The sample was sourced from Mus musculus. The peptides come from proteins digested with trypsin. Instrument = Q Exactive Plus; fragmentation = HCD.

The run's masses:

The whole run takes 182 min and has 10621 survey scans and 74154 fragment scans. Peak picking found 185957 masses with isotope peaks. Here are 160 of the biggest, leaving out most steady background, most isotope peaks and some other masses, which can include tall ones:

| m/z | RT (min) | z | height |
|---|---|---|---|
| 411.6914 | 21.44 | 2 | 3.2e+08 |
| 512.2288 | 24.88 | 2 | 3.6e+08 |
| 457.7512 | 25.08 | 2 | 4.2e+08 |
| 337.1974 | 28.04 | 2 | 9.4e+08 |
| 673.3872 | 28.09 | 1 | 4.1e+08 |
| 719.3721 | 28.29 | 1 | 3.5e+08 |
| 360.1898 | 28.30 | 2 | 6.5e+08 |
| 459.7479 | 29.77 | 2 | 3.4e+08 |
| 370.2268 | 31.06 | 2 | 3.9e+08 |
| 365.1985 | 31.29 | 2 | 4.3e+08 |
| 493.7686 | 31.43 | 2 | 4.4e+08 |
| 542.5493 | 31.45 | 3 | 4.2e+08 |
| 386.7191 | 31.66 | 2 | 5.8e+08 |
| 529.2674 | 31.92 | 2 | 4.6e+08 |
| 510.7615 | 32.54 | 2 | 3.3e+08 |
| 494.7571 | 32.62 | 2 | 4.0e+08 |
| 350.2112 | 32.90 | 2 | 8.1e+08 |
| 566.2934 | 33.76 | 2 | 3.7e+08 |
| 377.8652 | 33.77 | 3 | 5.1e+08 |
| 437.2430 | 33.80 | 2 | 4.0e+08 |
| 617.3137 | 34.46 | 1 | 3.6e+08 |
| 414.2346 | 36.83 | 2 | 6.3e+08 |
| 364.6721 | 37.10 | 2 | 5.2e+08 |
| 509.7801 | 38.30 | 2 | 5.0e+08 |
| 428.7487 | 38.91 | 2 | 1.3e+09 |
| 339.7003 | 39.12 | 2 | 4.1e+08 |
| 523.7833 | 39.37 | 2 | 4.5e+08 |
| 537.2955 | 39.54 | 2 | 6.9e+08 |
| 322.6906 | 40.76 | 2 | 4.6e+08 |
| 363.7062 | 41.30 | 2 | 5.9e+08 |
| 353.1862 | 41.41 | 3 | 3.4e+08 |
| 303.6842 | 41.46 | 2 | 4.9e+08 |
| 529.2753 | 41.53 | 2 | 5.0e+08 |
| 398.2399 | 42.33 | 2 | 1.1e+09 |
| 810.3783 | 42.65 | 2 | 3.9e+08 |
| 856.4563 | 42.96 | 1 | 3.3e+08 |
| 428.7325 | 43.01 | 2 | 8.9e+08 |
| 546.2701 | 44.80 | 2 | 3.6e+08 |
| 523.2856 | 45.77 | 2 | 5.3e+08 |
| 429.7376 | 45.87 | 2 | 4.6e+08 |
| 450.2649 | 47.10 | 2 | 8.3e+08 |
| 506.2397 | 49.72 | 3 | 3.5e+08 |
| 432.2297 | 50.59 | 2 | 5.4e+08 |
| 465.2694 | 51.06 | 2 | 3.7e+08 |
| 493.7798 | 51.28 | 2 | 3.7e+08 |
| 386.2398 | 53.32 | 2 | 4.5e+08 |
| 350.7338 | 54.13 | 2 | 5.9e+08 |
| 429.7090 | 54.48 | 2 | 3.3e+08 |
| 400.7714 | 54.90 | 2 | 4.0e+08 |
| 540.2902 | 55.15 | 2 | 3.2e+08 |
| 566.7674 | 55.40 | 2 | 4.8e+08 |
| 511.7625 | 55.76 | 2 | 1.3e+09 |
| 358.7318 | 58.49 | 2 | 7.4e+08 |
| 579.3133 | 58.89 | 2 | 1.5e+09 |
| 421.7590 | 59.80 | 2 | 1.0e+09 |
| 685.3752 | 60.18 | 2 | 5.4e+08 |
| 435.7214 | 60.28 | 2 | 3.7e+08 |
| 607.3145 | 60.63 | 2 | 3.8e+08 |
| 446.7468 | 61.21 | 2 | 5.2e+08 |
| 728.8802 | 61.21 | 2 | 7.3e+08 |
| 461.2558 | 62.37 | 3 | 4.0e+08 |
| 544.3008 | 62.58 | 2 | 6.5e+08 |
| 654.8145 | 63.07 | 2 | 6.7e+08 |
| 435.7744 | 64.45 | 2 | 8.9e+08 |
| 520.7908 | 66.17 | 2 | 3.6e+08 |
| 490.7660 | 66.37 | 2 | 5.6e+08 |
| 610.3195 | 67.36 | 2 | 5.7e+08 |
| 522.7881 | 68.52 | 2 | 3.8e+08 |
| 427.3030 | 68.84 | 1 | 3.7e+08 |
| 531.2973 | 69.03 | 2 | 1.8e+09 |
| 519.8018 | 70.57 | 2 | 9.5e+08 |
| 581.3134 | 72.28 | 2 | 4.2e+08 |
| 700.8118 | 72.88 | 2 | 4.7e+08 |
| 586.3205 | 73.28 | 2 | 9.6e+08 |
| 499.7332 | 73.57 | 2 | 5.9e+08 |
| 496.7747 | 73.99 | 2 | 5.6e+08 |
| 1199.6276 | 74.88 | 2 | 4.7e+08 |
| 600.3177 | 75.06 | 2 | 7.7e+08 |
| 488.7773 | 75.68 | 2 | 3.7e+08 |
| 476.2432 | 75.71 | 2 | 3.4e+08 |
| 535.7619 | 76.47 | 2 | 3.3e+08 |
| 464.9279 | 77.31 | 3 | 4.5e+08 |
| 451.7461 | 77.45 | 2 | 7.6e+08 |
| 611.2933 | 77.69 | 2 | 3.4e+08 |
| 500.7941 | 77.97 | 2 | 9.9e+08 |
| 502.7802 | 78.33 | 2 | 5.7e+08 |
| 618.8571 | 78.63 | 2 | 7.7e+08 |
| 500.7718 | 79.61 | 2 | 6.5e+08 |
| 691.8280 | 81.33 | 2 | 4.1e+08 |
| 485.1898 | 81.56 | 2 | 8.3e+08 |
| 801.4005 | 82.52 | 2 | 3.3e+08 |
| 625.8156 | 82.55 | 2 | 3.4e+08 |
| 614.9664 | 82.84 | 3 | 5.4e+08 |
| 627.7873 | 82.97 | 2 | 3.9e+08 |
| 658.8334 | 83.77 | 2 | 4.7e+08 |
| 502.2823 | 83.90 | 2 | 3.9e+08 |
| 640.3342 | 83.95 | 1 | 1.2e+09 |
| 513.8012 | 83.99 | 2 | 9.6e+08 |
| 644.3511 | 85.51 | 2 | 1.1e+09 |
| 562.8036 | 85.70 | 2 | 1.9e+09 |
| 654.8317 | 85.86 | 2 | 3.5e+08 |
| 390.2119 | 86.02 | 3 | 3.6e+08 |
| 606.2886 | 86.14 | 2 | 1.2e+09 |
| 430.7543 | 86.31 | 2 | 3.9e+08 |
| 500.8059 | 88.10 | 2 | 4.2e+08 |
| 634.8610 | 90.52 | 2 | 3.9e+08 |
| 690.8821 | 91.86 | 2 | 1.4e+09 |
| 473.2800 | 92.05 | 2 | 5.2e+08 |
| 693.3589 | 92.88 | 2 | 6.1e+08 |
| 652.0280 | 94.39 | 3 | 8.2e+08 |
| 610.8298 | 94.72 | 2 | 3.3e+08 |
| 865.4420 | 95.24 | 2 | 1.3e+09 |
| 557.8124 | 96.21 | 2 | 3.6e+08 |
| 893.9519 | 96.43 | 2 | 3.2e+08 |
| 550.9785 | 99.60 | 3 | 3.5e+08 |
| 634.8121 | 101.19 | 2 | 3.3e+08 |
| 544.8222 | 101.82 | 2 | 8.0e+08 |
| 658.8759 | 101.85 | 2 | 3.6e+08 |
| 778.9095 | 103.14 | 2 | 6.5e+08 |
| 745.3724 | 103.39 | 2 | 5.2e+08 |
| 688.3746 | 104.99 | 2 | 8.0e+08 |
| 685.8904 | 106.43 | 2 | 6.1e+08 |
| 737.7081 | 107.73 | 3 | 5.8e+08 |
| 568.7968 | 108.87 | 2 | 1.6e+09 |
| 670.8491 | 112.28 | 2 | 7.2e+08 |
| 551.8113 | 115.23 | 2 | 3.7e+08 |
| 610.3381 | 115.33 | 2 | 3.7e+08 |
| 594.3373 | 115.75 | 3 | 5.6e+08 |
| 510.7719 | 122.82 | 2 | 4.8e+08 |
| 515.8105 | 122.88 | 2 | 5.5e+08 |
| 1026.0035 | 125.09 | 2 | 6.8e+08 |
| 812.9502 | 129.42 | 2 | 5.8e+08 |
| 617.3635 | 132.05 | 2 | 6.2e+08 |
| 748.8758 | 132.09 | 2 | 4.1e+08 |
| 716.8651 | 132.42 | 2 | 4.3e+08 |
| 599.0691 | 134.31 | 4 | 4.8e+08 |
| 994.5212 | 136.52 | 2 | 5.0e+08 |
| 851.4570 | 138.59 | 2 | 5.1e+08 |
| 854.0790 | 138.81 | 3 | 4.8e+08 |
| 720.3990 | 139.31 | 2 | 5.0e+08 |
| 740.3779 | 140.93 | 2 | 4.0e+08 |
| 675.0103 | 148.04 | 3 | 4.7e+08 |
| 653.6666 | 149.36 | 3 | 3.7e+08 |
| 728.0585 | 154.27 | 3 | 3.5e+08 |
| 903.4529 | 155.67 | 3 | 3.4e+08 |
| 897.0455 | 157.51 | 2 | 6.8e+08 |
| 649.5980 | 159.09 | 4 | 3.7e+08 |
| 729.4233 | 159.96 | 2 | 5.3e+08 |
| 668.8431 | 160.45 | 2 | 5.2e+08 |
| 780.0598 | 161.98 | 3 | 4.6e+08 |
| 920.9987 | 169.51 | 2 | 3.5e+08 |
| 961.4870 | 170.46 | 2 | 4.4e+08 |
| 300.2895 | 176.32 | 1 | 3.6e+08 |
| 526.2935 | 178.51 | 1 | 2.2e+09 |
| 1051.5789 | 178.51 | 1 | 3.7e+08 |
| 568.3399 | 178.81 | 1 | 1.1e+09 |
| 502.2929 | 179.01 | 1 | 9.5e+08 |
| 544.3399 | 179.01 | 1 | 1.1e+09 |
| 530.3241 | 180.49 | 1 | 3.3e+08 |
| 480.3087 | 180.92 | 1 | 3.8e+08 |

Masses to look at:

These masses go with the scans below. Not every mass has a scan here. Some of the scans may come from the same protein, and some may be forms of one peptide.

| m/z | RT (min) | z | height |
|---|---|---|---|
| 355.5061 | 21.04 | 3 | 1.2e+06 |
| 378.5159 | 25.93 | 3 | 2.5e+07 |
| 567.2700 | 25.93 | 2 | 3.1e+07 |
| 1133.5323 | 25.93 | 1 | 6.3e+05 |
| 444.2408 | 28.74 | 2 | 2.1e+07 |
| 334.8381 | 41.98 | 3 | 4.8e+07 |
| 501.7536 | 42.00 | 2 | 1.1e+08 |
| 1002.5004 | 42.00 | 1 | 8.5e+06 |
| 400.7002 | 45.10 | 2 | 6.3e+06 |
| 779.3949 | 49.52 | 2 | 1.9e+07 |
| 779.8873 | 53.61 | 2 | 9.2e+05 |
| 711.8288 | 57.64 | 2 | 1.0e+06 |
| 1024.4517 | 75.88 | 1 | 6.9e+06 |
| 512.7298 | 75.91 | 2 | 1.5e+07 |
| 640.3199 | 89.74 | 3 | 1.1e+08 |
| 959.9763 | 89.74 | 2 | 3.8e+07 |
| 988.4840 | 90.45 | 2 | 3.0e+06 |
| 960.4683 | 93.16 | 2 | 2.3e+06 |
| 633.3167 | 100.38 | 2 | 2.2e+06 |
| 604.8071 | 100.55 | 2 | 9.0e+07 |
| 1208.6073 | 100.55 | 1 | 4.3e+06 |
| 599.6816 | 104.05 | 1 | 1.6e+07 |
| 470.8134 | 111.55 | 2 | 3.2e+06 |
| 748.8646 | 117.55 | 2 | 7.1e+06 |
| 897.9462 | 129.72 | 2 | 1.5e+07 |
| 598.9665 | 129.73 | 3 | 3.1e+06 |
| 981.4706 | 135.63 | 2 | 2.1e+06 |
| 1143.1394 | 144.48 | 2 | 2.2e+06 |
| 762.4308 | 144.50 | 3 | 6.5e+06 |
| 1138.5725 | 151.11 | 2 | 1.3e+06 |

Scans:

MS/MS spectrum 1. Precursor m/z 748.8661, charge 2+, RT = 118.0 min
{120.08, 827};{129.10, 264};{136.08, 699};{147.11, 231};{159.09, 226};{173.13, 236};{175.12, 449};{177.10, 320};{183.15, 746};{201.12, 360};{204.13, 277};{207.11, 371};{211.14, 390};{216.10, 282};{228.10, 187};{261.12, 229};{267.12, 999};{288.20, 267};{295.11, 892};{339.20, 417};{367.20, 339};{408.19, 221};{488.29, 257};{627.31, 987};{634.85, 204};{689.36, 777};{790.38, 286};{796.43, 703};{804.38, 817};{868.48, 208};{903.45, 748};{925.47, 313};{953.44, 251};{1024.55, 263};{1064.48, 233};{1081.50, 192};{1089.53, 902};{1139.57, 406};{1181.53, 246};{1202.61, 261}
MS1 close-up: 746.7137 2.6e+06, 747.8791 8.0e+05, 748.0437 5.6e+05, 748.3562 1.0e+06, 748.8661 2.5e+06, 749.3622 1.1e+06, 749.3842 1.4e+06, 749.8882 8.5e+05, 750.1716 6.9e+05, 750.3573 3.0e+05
Putative IDs:
1. MYIWVDGTGEGLR 99%
Source protein: Glutamine synthetase (Glul, P15105)
Fragment ions:
136.08: immonium Y
159.09: immonium W
175.12: y1
216.10: internal-GTG
267.12: a2
288.20: y2
295.11: b2
408.19: b3
689.36: y7
804.38: y8
903.45: y9
1089.53: y10
1202.61: y11

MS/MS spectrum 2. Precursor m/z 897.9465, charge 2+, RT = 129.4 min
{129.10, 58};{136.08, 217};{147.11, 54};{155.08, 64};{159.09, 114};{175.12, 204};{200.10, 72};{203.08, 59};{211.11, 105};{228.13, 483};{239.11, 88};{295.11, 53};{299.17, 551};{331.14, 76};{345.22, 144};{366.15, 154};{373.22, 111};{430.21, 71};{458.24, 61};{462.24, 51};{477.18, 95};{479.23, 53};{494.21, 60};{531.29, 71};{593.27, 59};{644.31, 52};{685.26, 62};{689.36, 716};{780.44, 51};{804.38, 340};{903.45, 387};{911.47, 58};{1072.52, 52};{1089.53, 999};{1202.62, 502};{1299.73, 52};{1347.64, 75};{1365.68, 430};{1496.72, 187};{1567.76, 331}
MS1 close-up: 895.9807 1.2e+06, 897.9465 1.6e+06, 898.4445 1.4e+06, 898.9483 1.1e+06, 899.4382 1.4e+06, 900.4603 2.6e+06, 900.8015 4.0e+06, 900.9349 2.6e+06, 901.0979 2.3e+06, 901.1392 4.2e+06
Relative to scan 1, the neutral mass is about 298.16 Da heavier. Shared peaks include that scan's y1, y7, y8, y9, y10 and y11. Shifted by that mass: that scan's b2 to 593.27 (b5 here).
Putative IDs:
1. VQAMYIWVDGTGEGLR 99%
Source protein: Glutamine synthetase (Glul, P15105)
Fragment ions:
136.08: immonium Y
159.09: immonium W
175.12: y1
200.10: internal-QA
203.08: internal-AM
211.11: b2-NH3
228.13: b2
295.11: internal-MY
299.17: b3
331.14: internal-QAM
345.22: y3
366.15: internal-AMY
430.21: b4
479.23: internal-AMYI
494.21: internal-QAMY
531.29: y5
593.27: b5
689.36: y7
804.38: y8
903.45: y9
1089.53: y10
1202.62: y11
1365.68: y12
1496.72: y13
1567.76: y14

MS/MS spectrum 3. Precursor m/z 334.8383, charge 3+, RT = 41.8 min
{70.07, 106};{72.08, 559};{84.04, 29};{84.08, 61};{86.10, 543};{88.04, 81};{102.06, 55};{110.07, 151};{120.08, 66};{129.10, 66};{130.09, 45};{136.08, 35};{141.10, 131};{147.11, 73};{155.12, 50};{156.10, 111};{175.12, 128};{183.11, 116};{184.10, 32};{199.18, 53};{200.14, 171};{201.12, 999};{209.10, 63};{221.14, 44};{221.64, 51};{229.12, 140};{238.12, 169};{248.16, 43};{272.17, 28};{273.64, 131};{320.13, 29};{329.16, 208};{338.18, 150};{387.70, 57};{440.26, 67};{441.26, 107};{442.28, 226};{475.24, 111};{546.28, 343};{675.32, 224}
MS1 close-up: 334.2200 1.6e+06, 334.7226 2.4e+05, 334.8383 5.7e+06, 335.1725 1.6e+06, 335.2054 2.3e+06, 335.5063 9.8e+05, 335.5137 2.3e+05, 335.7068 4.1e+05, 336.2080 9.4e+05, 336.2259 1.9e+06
Putative IDs:
1. DIVEAHYR 99%
Source protein: Glutamine synthetase (Glul, P15105)
Fragment ions:
72.08: immonium V
84.04: immonium E-H2O
86.10: immonium L/I
88.04: a1
102.06: immonium E
110.07: immonium H
136.08: immonium Y
175.12: y1
201.12: a2
209.10: internal-AH
229.12: b2
238.12: y3++
273.64: y4++
329.16: precursor-NH3+++
338.18: y2
387.70: y6++
475.24: y3
546.28: y4
675.32: y5

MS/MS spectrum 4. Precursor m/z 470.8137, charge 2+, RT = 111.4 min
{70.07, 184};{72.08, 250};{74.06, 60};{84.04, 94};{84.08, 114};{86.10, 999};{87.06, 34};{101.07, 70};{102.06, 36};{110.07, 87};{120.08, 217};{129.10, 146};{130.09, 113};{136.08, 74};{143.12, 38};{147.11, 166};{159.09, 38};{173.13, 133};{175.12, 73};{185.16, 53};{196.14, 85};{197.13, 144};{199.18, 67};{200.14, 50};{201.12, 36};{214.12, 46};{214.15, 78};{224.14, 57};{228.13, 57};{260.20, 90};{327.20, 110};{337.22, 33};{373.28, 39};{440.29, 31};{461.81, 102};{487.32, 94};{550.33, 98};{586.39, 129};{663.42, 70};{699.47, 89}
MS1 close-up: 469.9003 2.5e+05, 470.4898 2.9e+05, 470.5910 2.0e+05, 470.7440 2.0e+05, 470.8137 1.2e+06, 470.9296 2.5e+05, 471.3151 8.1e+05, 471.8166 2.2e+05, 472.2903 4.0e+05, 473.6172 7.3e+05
Putative IDs:
1. QLIVNLLK 99%
Source protein: L-lactate dehydrogenase A chain (Ldha, P06151)
Fragment ions:
72.08: immonium V
84.04: immonium Q-NH3
84.08: immonium K-NH3
86.10: immonium L/I
87.06: immonium N
101.07: a1
129.10: y1-H2O
130.09: y1-NH3
147.11: y1
200.14: internal-NL-CO
214.12: internal-VN
214.15: a2
224.14: b2-H2O
228.13: internal-NL
260.20: y2
327.20: internal-IVN
337.22: b3-H2O
373.28: y3
440.29: internal-LIVN
461.81: precursor-H2O++
487.32: y4
550.33: b5-H2O
586.39: y5
663.42: b6-H2O
699.47: y6

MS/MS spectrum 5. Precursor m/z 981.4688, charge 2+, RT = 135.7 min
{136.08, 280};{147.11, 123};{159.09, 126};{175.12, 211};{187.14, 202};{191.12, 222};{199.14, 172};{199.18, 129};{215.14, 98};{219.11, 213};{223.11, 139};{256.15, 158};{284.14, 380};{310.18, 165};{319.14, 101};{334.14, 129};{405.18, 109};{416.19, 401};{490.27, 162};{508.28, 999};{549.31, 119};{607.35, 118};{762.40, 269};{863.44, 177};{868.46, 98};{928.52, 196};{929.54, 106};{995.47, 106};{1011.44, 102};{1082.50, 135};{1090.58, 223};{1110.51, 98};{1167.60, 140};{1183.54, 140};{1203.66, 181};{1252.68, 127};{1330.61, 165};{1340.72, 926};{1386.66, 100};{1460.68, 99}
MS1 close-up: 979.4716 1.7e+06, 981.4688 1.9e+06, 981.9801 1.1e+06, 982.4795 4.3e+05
Putative IDs:
1. AFADFNEGEINFVPTYK 99%
Source protein: Inositol polyphosphate 5-phosphatase OCRL (Ocrl, Q6NVF0)
Fragment ions:
136.08: immonium Y
147.11: y1
191.12: a2
219.11: b2
310.18: y2
334.14: internal-FAD
405.18: b4
490.27: y4-H2O
508.28: y4
607.35: y5
868.46: y7
1167.60: y10

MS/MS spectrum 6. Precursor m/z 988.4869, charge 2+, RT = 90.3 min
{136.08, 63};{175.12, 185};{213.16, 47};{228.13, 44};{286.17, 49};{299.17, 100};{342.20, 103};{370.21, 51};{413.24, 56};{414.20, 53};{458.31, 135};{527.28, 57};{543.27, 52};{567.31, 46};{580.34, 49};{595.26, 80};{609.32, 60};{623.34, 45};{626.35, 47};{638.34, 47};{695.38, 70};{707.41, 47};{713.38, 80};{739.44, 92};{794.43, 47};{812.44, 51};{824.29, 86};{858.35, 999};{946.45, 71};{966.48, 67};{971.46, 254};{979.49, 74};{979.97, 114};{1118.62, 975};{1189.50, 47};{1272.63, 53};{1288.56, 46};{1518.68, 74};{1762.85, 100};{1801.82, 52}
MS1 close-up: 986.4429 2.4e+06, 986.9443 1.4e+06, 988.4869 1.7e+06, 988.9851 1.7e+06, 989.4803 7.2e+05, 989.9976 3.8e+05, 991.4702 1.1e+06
Putative IDs:
1. [Carbamidomethyl]-RPSANC[Carbamidomethyl]DPYAVTEAIVR 30%
Source protein: Glutamine synthetase (Glul, P15105), if the peptide is right
Fragment ions:
136.08: immonium Y
175.12: y1
213.16: internal-IV
413.24: internal-EAIV
458.31: y4
595.26: b10++
858.35: b7
979.49: precursor-H2O++
979.97: precursor-NH3++
1118.62: y10
1189.50: b10
1288.56: b11
1518.68: b13
1762.85: y16
1801.82: b16

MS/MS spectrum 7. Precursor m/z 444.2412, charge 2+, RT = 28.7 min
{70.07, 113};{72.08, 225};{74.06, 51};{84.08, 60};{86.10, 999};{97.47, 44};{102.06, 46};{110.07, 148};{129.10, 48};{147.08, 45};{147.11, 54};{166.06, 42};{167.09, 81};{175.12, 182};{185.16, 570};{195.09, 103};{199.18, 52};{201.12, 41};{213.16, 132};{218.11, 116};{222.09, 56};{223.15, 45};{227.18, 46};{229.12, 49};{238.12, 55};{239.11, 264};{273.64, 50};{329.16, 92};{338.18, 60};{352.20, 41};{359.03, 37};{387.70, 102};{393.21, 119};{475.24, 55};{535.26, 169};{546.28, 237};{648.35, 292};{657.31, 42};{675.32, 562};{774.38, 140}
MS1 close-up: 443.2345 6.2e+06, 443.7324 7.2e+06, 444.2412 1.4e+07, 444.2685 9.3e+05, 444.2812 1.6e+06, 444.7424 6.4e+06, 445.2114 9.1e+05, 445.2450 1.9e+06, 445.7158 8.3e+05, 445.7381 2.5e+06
Relative to scan 3, this peptide measures about 115.03 Da lighter. Shared peaks include that scan's y1, y2, y3, y4, y4++, y5 and y6++.
Putative IDs:
1. IVEAHYR 99%
Source protein: Glutamine synthetase (Glul, P15105)
Fragment ions:
72.08: immonium V
86.10: immonium L/I
102.06: immonium E
110.07: immonium H
175.12: y1
185.16: a2
201.12: internal-VE-CO
213.16: b2
229.12: internal-VE
273.64: y4++
329.16: y5-H2O++
338.18: y2
387.70: y6++
475.24: y3
546.28: y4
657.31: y5-H2O
675.32: y5
774.38: y6

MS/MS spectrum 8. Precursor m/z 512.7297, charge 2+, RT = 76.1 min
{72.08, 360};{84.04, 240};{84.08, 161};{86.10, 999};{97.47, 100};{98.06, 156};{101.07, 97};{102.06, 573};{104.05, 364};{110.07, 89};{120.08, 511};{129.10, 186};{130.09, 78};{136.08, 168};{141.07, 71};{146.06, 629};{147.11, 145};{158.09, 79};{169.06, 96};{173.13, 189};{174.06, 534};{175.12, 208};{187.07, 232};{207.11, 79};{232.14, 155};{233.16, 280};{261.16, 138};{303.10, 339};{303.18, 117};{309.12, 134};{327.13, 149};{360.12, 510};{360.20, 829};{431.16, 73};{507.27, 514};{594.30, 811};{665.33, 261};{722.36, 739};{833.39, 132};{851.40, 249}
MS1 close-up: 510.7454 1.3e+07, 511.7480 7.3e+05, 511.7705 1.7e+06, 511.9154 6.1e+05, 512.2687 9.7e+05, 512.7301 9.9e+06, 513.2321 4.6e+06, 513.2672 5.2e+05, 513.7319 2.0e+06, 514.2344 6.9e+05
Putative IDs:
1. [Acetyl]-MEGASFGAGR 99%
Source protein: Synaptogyrin-3 (Syngr3, Q8R191)
Fragment ions:
84.04: immonium E-H2O
102.06: immonium E
104.05: immonium M
120.08: immonium F
146.06: a1
158.09: y1-NH3
169.06: internal-EG-H2O
174.06: b1
175.12: y1
187.07: internal-EG
232.14: y2
303.10: b2
303.18: y3
360.12: b3
360.20: y4
431.16: b4
507.27: y5
594.30: y6
665.33: y7
722.36: y8
833.39: y9-H2O
851.40: y9

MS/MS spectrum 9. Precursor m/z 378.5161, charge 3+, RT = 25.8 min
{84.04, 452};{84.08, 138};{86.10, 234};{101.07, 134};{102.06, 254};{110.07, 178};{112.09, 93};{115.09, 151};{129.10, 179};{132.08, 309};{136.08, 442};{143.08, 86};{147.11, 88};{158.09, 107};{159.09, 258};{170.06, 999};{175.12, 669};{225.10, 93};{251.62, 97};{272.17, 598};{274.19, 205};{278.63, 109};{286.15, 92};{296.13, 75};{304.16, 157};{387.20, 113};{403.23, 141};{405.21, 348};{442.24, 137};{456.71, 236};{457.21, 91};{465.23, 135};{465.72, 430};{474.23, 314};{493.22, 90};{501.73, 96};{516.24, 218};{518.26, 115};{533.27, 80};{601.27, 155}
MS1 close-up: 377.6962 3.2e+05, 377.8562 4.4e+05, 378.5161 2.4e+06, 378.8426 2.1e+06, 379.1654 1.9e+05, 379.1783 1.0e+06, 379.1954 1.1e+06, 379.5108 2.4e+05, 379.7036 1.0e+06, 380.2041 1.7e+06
Putative IDs:
1. WREEQTER 99%
Source protein: Clathrin light chain A (Clta, O08585)
Fragment ions:
84.04: immonium E-H2O
101.07: immonium Q
102.06: immonium E
112.09: immonium R-NH3
158.09: y1-NH3
159.09: immonium W
175.12: y1
286.15: y2-H2O
304.16: y2
387.20: y3-H2O
405.21: y3
465.23: y7-H2O++
465.72: y7-NH3++
474.23: y7++
516.24: y4-NH3
533.27: y4
601.27: b4

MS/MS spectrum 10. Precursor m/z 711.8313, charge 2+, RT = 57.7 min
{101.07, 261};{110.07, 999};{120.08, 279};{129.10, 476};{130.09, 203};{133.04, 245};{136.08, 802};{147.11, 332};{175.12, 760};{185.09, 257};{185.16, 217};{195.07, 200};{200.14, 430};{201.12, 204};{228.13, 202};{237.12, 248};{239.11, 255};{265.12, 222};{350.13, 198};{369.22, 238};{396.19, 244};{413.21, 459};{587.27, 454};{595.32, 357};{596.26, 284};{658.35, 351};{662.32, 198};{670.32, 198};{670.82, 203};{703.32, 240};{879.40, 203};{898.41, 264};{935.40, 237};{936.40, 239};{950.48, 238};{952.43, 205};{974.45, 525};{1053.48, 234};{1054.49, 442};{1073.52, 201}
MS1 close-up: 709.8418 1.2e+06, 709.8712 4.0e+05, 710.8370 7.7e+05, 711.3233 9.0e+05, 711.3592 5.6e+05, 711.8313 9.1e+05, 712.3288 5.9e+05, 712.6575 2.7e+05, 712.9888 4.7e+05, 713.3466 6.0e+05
Putative IDs:
1. EGYVNSDSGPELR 65%
Source protein: Synaptogyrin-3 (Syngr3, Q8R191), if the peptide is right
Fragment ions:
136.08: immonium Y
175.12: y1
350.13: b3
658.35: y6
703.32: precursor-NH3++
974.45: y9
1073.52: y10

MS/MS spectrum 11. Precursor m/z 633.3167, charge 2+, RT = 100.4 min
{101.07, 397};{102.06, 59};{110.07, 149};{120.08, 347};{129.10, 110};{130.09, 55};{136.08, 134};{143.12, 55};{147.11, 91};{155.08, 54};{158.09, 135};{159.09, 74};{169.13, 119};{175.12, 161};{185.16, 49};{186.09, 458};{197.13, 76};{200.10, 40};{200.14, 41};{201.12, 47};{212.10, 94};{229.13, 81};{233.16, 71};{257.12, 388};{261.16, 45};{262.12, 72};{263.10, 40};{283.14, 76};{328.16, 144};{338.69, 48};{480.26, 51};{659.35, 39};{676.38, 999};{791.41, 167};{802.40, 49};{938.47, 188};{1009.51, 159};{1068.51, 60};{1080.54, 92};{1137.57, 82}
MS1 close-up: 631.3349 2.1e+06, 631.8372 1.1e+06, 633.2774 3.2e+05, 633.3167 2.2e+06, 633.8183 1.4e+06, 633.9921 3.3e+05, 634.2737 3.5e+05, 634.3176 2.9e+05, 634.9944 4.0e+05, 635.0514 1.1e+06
Putative IDs:
1. [Carbamidomethyl]-AGAAFDPVSFAR 90%
Source protein: Synaptogyrin-3 (Syngr3, Q8R191)
Fragment ions:
101.07: a1
120.08: immonium F
158.09: a2
169.13: internal-PV-CO
175.12: y1
186.09: b2
197.13: internal-PV
200.10: internal-GAA
229.13: a3
257.12: b3
263.10: internal-FD
328.16: b4
338.69: y6++
480.26: y4
659.35: y6-NH3
676.38: y6
791.41: y7
938.47: y8
1009.51: y9
1080.54: y10
1137.57: y11

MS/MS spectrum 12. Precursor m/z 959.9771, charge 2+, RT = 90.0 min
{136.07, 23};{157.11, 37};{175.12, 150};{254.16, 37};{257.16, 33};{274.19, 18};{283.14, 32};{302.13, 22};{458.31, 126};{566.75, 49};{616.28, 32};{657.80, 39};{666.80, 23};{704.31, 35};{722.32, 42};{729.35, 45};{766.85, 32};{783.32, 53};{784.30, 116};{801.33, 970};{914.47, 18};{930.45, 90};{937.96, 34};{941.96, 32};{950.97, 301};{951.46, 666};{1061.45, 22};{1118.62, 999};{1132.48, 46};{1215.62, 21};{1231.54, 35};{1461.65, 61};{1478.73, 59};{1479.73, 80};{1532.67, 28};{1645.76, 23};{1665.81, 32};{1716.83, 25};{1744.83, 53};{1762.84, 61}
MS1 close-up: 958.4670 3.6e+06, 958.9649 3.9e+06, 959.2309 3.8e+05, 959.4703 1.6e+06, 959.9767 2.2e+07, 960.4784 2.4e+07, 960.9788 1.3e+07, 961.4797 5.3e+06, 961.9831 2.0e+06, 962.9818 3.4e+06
Putative IDs:
1. RPSANC[Carbamidomethyl]DPYAVTEAIVR 99%
Source protein: Glutamine synthetase (Glul, P15105)
Fragment ions:
136.07: immonium Y
157.11: y1-H2O
175.12: y1
254.16: b2
257.16: y2-NH3
274.19: y2
302.13: internal-TEA
458.31: y4
566.75: b10++
616.28: b11++
657.80: b12-H2O++
666.80: b12++
722.32: b13-H2O++
766.85: b14++
783.32: b7-H2O
784.30: b7-NH3
801.33: b7
950.97: precursor-H2O++
951.46: precursor-NH3++
1061.45: b9
1118.62: y10
1132.48: b10
1215.62: y11-H2O
1231.54: b11
1461.65: b13
1532.67: b14
1645.76: b15
1665.81: y15
1716.83: a16
1744.83: b16
1762.84: y16

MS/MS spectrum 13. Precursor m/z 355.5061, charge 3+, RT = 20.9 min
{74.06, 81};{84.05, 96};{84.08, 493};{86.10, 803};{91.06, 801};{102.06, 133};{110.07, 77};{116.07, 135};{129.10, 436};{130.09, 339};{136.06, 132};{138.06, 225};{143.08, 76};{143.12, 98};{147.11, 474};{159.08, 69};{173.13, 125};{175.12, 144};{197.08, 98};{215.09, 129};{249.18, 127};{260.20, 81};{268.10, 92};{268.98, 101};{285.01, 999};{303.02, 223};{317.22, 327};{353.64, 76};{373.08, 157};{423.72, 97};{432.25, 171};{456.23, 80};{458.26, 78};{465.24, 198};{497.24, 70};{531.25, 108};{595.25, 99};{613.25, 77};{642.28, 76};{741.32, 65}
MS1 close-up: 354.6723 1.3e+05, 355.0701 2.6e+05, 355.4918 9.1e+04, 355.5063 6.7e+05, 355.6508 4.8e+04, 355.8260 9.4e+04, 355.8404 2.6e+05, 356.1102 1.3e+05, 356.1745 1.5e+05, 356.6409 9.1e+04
Putative IDs:
1. AM[Oxidation]REEN[Deamidated]GLK 99%
Source protein: Glutamine synthetase (Glul, P15105)
Fragment ions:
74.06: y1++
84.05: immonium E-H2O
84.08: immonium K-NH3
86.10: immonium L/I
102.06: immonium E
129.10: y1-H2O
130.09: y1-NH3
147.11: y1
260.20: y2
317.22: y3
423.72: y7++
432.25: y4
465.24: y8-CH4SO++
497.24: y8++
741.32: b7-CH4SO

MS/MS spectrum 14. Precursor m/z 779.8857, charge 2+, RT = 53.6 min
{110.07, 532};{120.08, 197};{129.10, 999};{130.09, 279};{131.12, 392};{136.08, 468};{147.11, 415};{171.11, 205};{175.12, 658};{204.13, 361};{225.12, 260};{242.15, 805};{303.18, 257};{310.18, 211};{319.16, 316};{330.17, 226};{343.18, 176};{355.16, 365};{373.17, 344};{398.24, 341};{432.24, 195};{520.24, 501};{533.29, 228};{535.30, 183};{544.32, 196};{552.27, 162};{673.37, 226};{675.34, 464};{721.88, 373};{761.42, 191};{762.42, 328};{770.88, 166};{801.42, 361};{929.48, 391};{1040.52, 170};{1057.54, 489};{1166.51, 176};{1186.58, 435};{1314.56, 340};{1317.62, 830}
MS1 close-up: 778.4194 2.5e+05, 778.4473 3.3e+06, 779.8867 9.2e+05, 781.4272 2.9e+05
Putative IDs:
1. LQMEQQQQ[Deamidated]LQQR 85%
2. LQMEQQQQLQ[Deamidated]QR 10%
Localization is not certain.
Source protein: Mitochondrial import receptor subunit TOM22 homolog (Tomm22, Q9CPQ3)
Fragment ions (best match):
175.12: y1
225.12: b2-NH3
242.15: b2
303.18: y2
544.32: y4
673.37: y5
770.88: precursor-H2O++
801.42: y6
929.48: y7
1040.52: y8-NH3
1057.54: y8
1186.58: y9
1317.62: y10

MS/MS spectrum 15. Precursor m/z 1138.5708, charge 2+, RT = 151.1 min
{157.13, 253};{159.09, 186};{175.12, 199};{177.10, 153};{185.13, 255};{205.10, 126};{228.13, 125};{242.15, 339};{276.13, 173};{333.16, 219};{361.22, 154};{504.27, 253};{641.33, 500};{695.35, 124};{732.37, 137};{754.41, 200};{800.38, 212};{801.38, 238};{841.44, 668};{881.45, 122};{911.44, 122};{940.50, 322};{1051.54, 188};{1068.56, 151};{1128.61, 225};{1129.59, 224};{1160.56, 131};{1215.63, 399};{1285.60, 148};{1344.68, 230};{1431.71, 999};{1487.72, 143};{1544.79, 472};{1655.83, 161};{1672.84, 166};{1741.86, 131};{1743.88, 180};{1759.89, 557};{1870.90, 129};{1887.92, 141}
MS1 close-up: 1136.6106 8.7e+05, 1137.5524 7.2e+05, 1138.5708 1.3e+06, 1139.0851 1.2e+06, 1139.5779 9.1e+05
Putative IDs:
1. AIGFQSQLSEFQVSLHDLEK 90%
Source protein: Nuclease EXOG, mitochondrial (Exog, Q8C163)
Fragment ions:
157.13: a2
177.10: internal-GF-CO
185.13: b2
205.10: internal-GF
228.13: internal-QV
242.15: b3
276.13: internal-FQ
333.16: internal-GFQ
504.27: y4
641.33: y5
732.37: b7
754.41: y6
841.44: y7
940.50: y8
1051.54: y9-NH3
1068.56: y9
1215.63: y10
1344.68: y11
1431.71: y12
1544.79: y13
1655.83: y14-NH3
1672.84: y14
1741.86: y15-H2O
1759.89: y15
1870.90: b17-NH3
1887.92: b17

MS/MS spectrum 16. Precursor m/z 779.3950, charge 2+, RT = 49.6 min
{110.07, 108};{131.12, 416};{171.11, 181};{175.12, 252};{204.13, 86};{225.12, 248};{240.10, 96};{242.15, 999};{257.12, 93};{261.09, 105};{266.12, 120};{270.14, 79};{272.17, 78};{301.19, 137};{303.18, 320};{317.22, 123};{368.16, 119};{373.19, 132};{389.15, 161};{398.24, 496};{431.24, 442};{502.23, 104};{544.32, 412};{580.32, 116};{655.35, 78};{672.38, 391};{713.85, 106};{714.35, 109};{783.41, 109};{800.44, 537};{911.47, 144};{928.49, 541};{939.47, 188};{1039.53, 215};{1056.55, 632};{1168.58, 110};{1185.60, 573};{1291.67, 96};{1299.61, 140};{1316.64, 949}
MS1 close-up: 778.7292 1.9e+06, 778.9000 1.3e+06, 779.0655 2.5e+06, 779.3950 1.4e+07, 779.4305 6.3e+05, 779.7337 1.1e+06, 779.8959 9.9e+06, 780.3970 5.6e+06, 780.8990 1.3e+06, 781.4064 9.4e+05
Relative to scan 14, the neutral mass is about 0.98 Da lighter. Recurring here: scan 14's b2, y1, y2 and y4. Shifted by that mass: that scan's y5 to 672.38, y6 to 800.44, y7 to 928.49, y8 to 1056.55, y9 to 1185.60.
Putative IDs:
1. LQMEQQQQLQQR 99%
Source protein: Mitochondrial import receptor subunit TOM22 homolog (Tomm22, Q9CPQ3)
Fragment ions:
175.12: y1
225.12: b2-NH3
242.15: b2
257.12: internal-QQ
261.09: internal-ME
303.18: y2
373.19: b3
389.15: internal-QME
431.24: y3
502.23: b4
544.32: y4
655.35: y5-NH3
672.38: y5
713.85: y11-H2O++
714.35: y11-H2O++ 13C
783.41: y6-NH3
800.44: y6
911.47: y7-NH3
928.49: y7
1039.53: y8-NH3
1056.55: y8
1168.58: y9-NH3
1185.60: y9
1299.61: y10-NH3
1316.64: y10
Probably co-isolated: TPPQRPPPQGGPGQPQGMQPPGK, 3+, precursor 778.73. Ions: y2 204.13, y3 301.19, y4 398.24, b5 580.32, y9 939.47

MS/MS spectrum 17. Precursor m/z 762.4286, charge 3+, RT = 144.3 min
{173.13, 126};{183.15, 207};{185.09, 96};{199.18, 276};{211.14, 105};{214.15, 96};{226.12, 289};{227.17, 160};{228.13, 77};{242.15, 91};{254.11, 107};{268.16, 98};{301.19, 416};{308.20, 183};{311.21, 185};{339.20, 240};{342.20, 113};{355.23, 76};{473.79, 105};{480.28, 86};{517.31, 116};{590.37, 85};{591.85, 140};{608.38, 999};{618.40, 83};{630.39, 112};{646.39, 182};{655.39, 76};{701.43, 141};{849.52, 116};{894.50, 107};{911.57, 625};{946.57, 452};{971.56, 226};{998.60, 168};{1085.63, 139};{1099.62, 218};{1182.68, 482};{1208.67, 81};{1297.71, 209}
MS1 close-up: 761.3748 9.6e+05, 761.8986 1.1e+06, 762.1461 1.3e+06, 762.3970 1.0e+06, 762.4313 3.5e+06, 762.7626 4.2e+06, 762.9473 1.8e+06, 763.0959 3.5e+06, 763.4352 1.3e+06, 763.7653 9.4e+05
Putative IDs:
1. QILLGPNTGLSGGMPGALPPLPGK 90%
Source protein: Mitochondrial import receptor subunit TOM22 homolog (Tomm22, Q9CPQ3)
Fragment ions:
214.15: a2
226.12: internal-PGA
242.15: b2
268.16: internal-LGP
301.19: y3
308.20: internal-LPP
339.20: internal-PGAL
355.23: b3
473.79: y10++
608.38: y6
849.52: y9
894.50: b9
946.57: y10
1208.67: b13

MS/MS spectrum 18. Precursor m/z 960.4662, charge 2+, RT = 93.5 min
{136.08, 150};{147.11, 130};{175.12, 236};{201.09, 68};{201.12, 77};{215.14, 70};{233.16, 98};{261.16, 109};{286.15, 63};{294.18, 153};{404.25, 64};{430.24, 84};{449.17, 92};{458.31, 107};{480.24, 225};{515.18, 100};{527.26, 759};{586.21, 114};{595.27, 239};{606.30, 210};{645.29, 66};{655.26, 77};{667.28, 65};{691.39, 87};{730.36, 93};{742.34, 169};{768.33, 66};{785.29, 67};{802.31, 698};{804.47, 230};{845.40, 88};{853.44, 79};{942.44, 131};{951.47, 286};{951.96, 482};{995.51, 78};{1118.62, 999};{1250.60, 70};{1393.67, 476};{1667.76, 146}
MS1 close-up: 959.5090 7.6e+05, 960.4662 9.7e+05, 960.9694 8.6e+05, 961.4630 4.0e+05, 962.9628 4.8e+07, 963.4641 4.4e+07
Against scan 12, the neutral mass is about 0.98 Da heavier. Recurring here: scan 12's y1, y4 and y10. Moved by the same mass: scan 12's b7 to 802.31.
Putative IDs:
1. RPSAN[Deamidated]C[Carbamidomethyl]DPYAVTEAIVR 80%
Source protein: Glutamine synthetase (Glul, P15105), if the peptide is right
Fragment ions:
136.08: immonium Y
175.12: y1
201.09: internal-EA
201.12: internal-VT
458.31: y4
527.26: b5
785.29: b7-NH3
802.31: b7
951.47: precursor-H2O++
951.96: precursor-NH3++
1118.62: y10
1393.67: y12

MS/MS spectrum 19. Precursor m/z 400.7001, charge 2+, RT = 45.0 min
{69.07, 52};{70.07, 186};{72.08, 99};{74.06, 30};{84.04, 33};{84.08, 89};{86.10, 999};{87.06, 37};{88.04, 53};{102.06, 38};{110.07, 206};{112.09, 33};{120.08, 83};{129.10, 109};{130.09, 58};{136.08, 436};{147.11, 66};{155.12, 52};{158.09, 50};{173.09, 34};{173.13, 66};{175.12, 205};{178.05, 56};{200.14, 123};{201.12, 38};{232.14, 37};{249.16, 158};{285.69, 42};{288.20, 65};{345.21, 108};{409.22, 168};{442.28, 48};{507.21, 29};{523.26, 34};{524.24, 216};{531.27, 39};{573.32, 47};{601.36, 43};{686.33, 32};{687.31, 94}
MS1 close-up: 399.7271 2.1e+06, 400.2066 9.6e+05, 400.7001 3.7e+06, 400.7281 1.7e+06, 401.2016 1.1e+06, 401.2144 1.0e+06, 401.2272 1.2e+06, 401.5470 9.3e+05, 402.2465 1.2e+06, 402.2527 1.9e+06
Putative IDs: no peptide assigned

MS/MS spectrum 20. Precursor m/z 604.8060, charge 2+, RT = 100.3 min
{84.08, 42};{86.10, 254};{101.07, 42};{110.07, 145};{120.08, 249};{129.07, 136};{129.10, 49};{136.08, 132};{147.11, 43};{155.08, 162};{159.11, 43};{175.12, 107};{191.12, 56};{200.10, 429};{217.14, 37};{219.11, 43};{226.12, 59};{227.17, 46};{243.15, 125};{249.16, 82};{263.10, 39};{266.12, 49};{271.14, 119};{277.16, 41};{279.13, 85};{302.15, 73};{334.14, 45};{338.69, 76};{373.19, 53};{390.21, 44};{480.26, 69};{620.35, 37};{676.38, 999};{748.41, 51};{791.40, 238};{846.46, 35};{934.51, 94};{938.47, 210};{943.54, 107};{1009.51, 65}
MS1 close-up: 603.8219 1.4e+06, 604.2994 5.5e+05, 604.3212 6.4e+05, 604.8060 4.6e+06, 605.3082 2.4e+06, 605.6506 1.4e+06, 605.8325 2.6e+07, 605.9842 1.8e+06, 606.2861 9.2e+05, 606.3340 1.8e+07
Compared with scan 11, the neutral mass is about 57.02 Da lighter. Shared peaks include that scan's y1, y4, y6, y6++, y7, y8 and y9. Shifted by that mass: that scan's b2 to 129.07, b3 to 200.10, b4 to 271.14.
Putative IDs:
1. AGAAFDPVSFAR 99%
Source protein: Synaptogyrin-3 (Syngr3, Q8R191)
Fragment ions:
101.07: a2
120.08: immonium F
129.07: b2
175.12: y1
191.12: internal-AF-CO
200.10: b3
219.11: internal-AF
243.15: a4
263.10: internal-FD
271.14: b4
334.14: internal-AFD
338.69: y6++
480.26: y4
676.38: y6
791.40: y7
938.47: y8
1009.51: y9

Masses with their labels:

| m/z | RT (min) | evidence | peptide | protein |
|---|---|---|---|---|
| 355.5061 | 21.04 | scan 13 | AM[Oxidation]REEN[Deamidated]GLK | Glul |
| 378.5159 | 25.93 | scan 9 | WREEQTER | Clta |
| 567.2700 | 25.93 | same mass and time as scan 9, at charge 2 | WREEQTER | Clta |
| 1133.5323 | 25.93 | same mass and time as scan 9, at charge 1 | WREEQTER | Clta |
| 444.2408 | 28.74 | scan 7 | IVEAHYR | Glul |
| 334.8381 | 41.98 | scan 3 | DIVEAHYR | Glul |
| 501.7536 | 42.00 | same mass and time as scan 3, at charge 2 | DIVEAHYR | Glul |
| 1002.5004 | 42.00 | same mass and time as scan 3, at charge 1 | DIVEAHYR | Glul |
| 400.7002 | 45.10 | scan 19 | no label | - |
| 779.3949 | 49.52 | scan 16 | LQMEQQQQLQQR | Tomm22 |
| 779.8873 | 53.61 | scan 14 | LQMEQQQQ[Deamidated]LQQR (site uncertain) | Tomm22 |
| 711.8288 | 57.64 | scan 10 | EGYVNSDSGPELR (uncertain) | Syngr3, if the peptide is right |
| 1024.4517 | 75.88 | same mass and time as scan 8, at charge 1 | [Acetyl]-MEGASFGAGR | Syngr3 |
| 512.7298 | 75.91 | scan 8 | [Acetyl]-MEGASFGAGR | Syngr3 |
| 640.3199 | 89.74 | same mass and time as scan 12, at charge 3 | RPSANC[Carbamidomethyl]DPYAVTEAIVR | Glul |
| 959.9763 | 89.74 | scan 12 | RPSANC[Carbamidomethyl]DPYAVTEAIVR | Glul |
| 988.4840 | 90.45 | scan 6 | [Carbamidomethyl]-RPSANC[Carbamidomethyl]DPYAVTEAIVR (only a guess) | Glul, if the peptide is right |
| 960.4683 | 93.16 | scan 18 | RPSAN[Deamidated]C[Carbamidomethyl]DPYAVTEAIVR (uncertain) | Glul, if the peptide is right |
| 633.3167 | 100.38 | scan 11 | [Carbamidomethyl]-AGAAFDPVSFAR | Syngr3 |
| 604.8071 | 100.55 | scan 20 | AGAAFDPVSFAR | Syngr3 |
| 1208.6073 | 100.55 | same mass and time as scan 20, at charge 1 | AGAAFDPVSFAR | Syngr3 |
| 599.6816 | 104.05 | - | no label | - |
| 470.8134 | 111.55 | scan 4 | QLIVNLLK | Ldha |
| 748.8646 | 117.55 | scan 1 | MYIWVDGTGEGLR | Glul |
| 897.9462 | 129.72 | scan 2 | VQAMYIWVDGTGEGLR | Glul |
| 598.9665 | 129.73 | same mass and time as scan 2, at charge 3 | VQAMYIWVDGTGEGLR | Glul |
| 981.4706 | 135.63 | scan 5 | AFADFNEGEINFVPTYK | Ocrl |
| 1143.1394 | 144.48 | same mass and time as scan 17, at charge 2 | QILLGPNTGLSGGMPGALPPLPGK | Tomm22 |
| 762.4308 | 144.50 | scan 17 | QILLGPNTGLSGGMPGALPPLPGK | Tomm22 |
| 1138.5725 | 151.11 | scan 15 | AIGFQSQLSEFQVSLHDLEK | Exog |

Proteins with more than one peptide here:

- Scans 1, 2, 3, 7, 12 and 13: 6 peptides of Glutamine synthetase (Glul, P15105). These scans cover residues 26-41, 174-181, 260-268 and 341-357 of its 373 residues. Scans 6 and 18 may belong here too.
- Scans 8, 11 and 20: 2 peptides of Synaptogyrin-3 (Syngr3, Q8R191). These scans cover residues 1-22 of its 229 residues. Scan 10 may belong here too.
- Scans 14, 16 and 17: 2 peptides of Mitochondrial import receptor subunit TOM22 homolog (Tomm22, Q9CPQ3). These scans cover residues 106-141 of its 142 residues.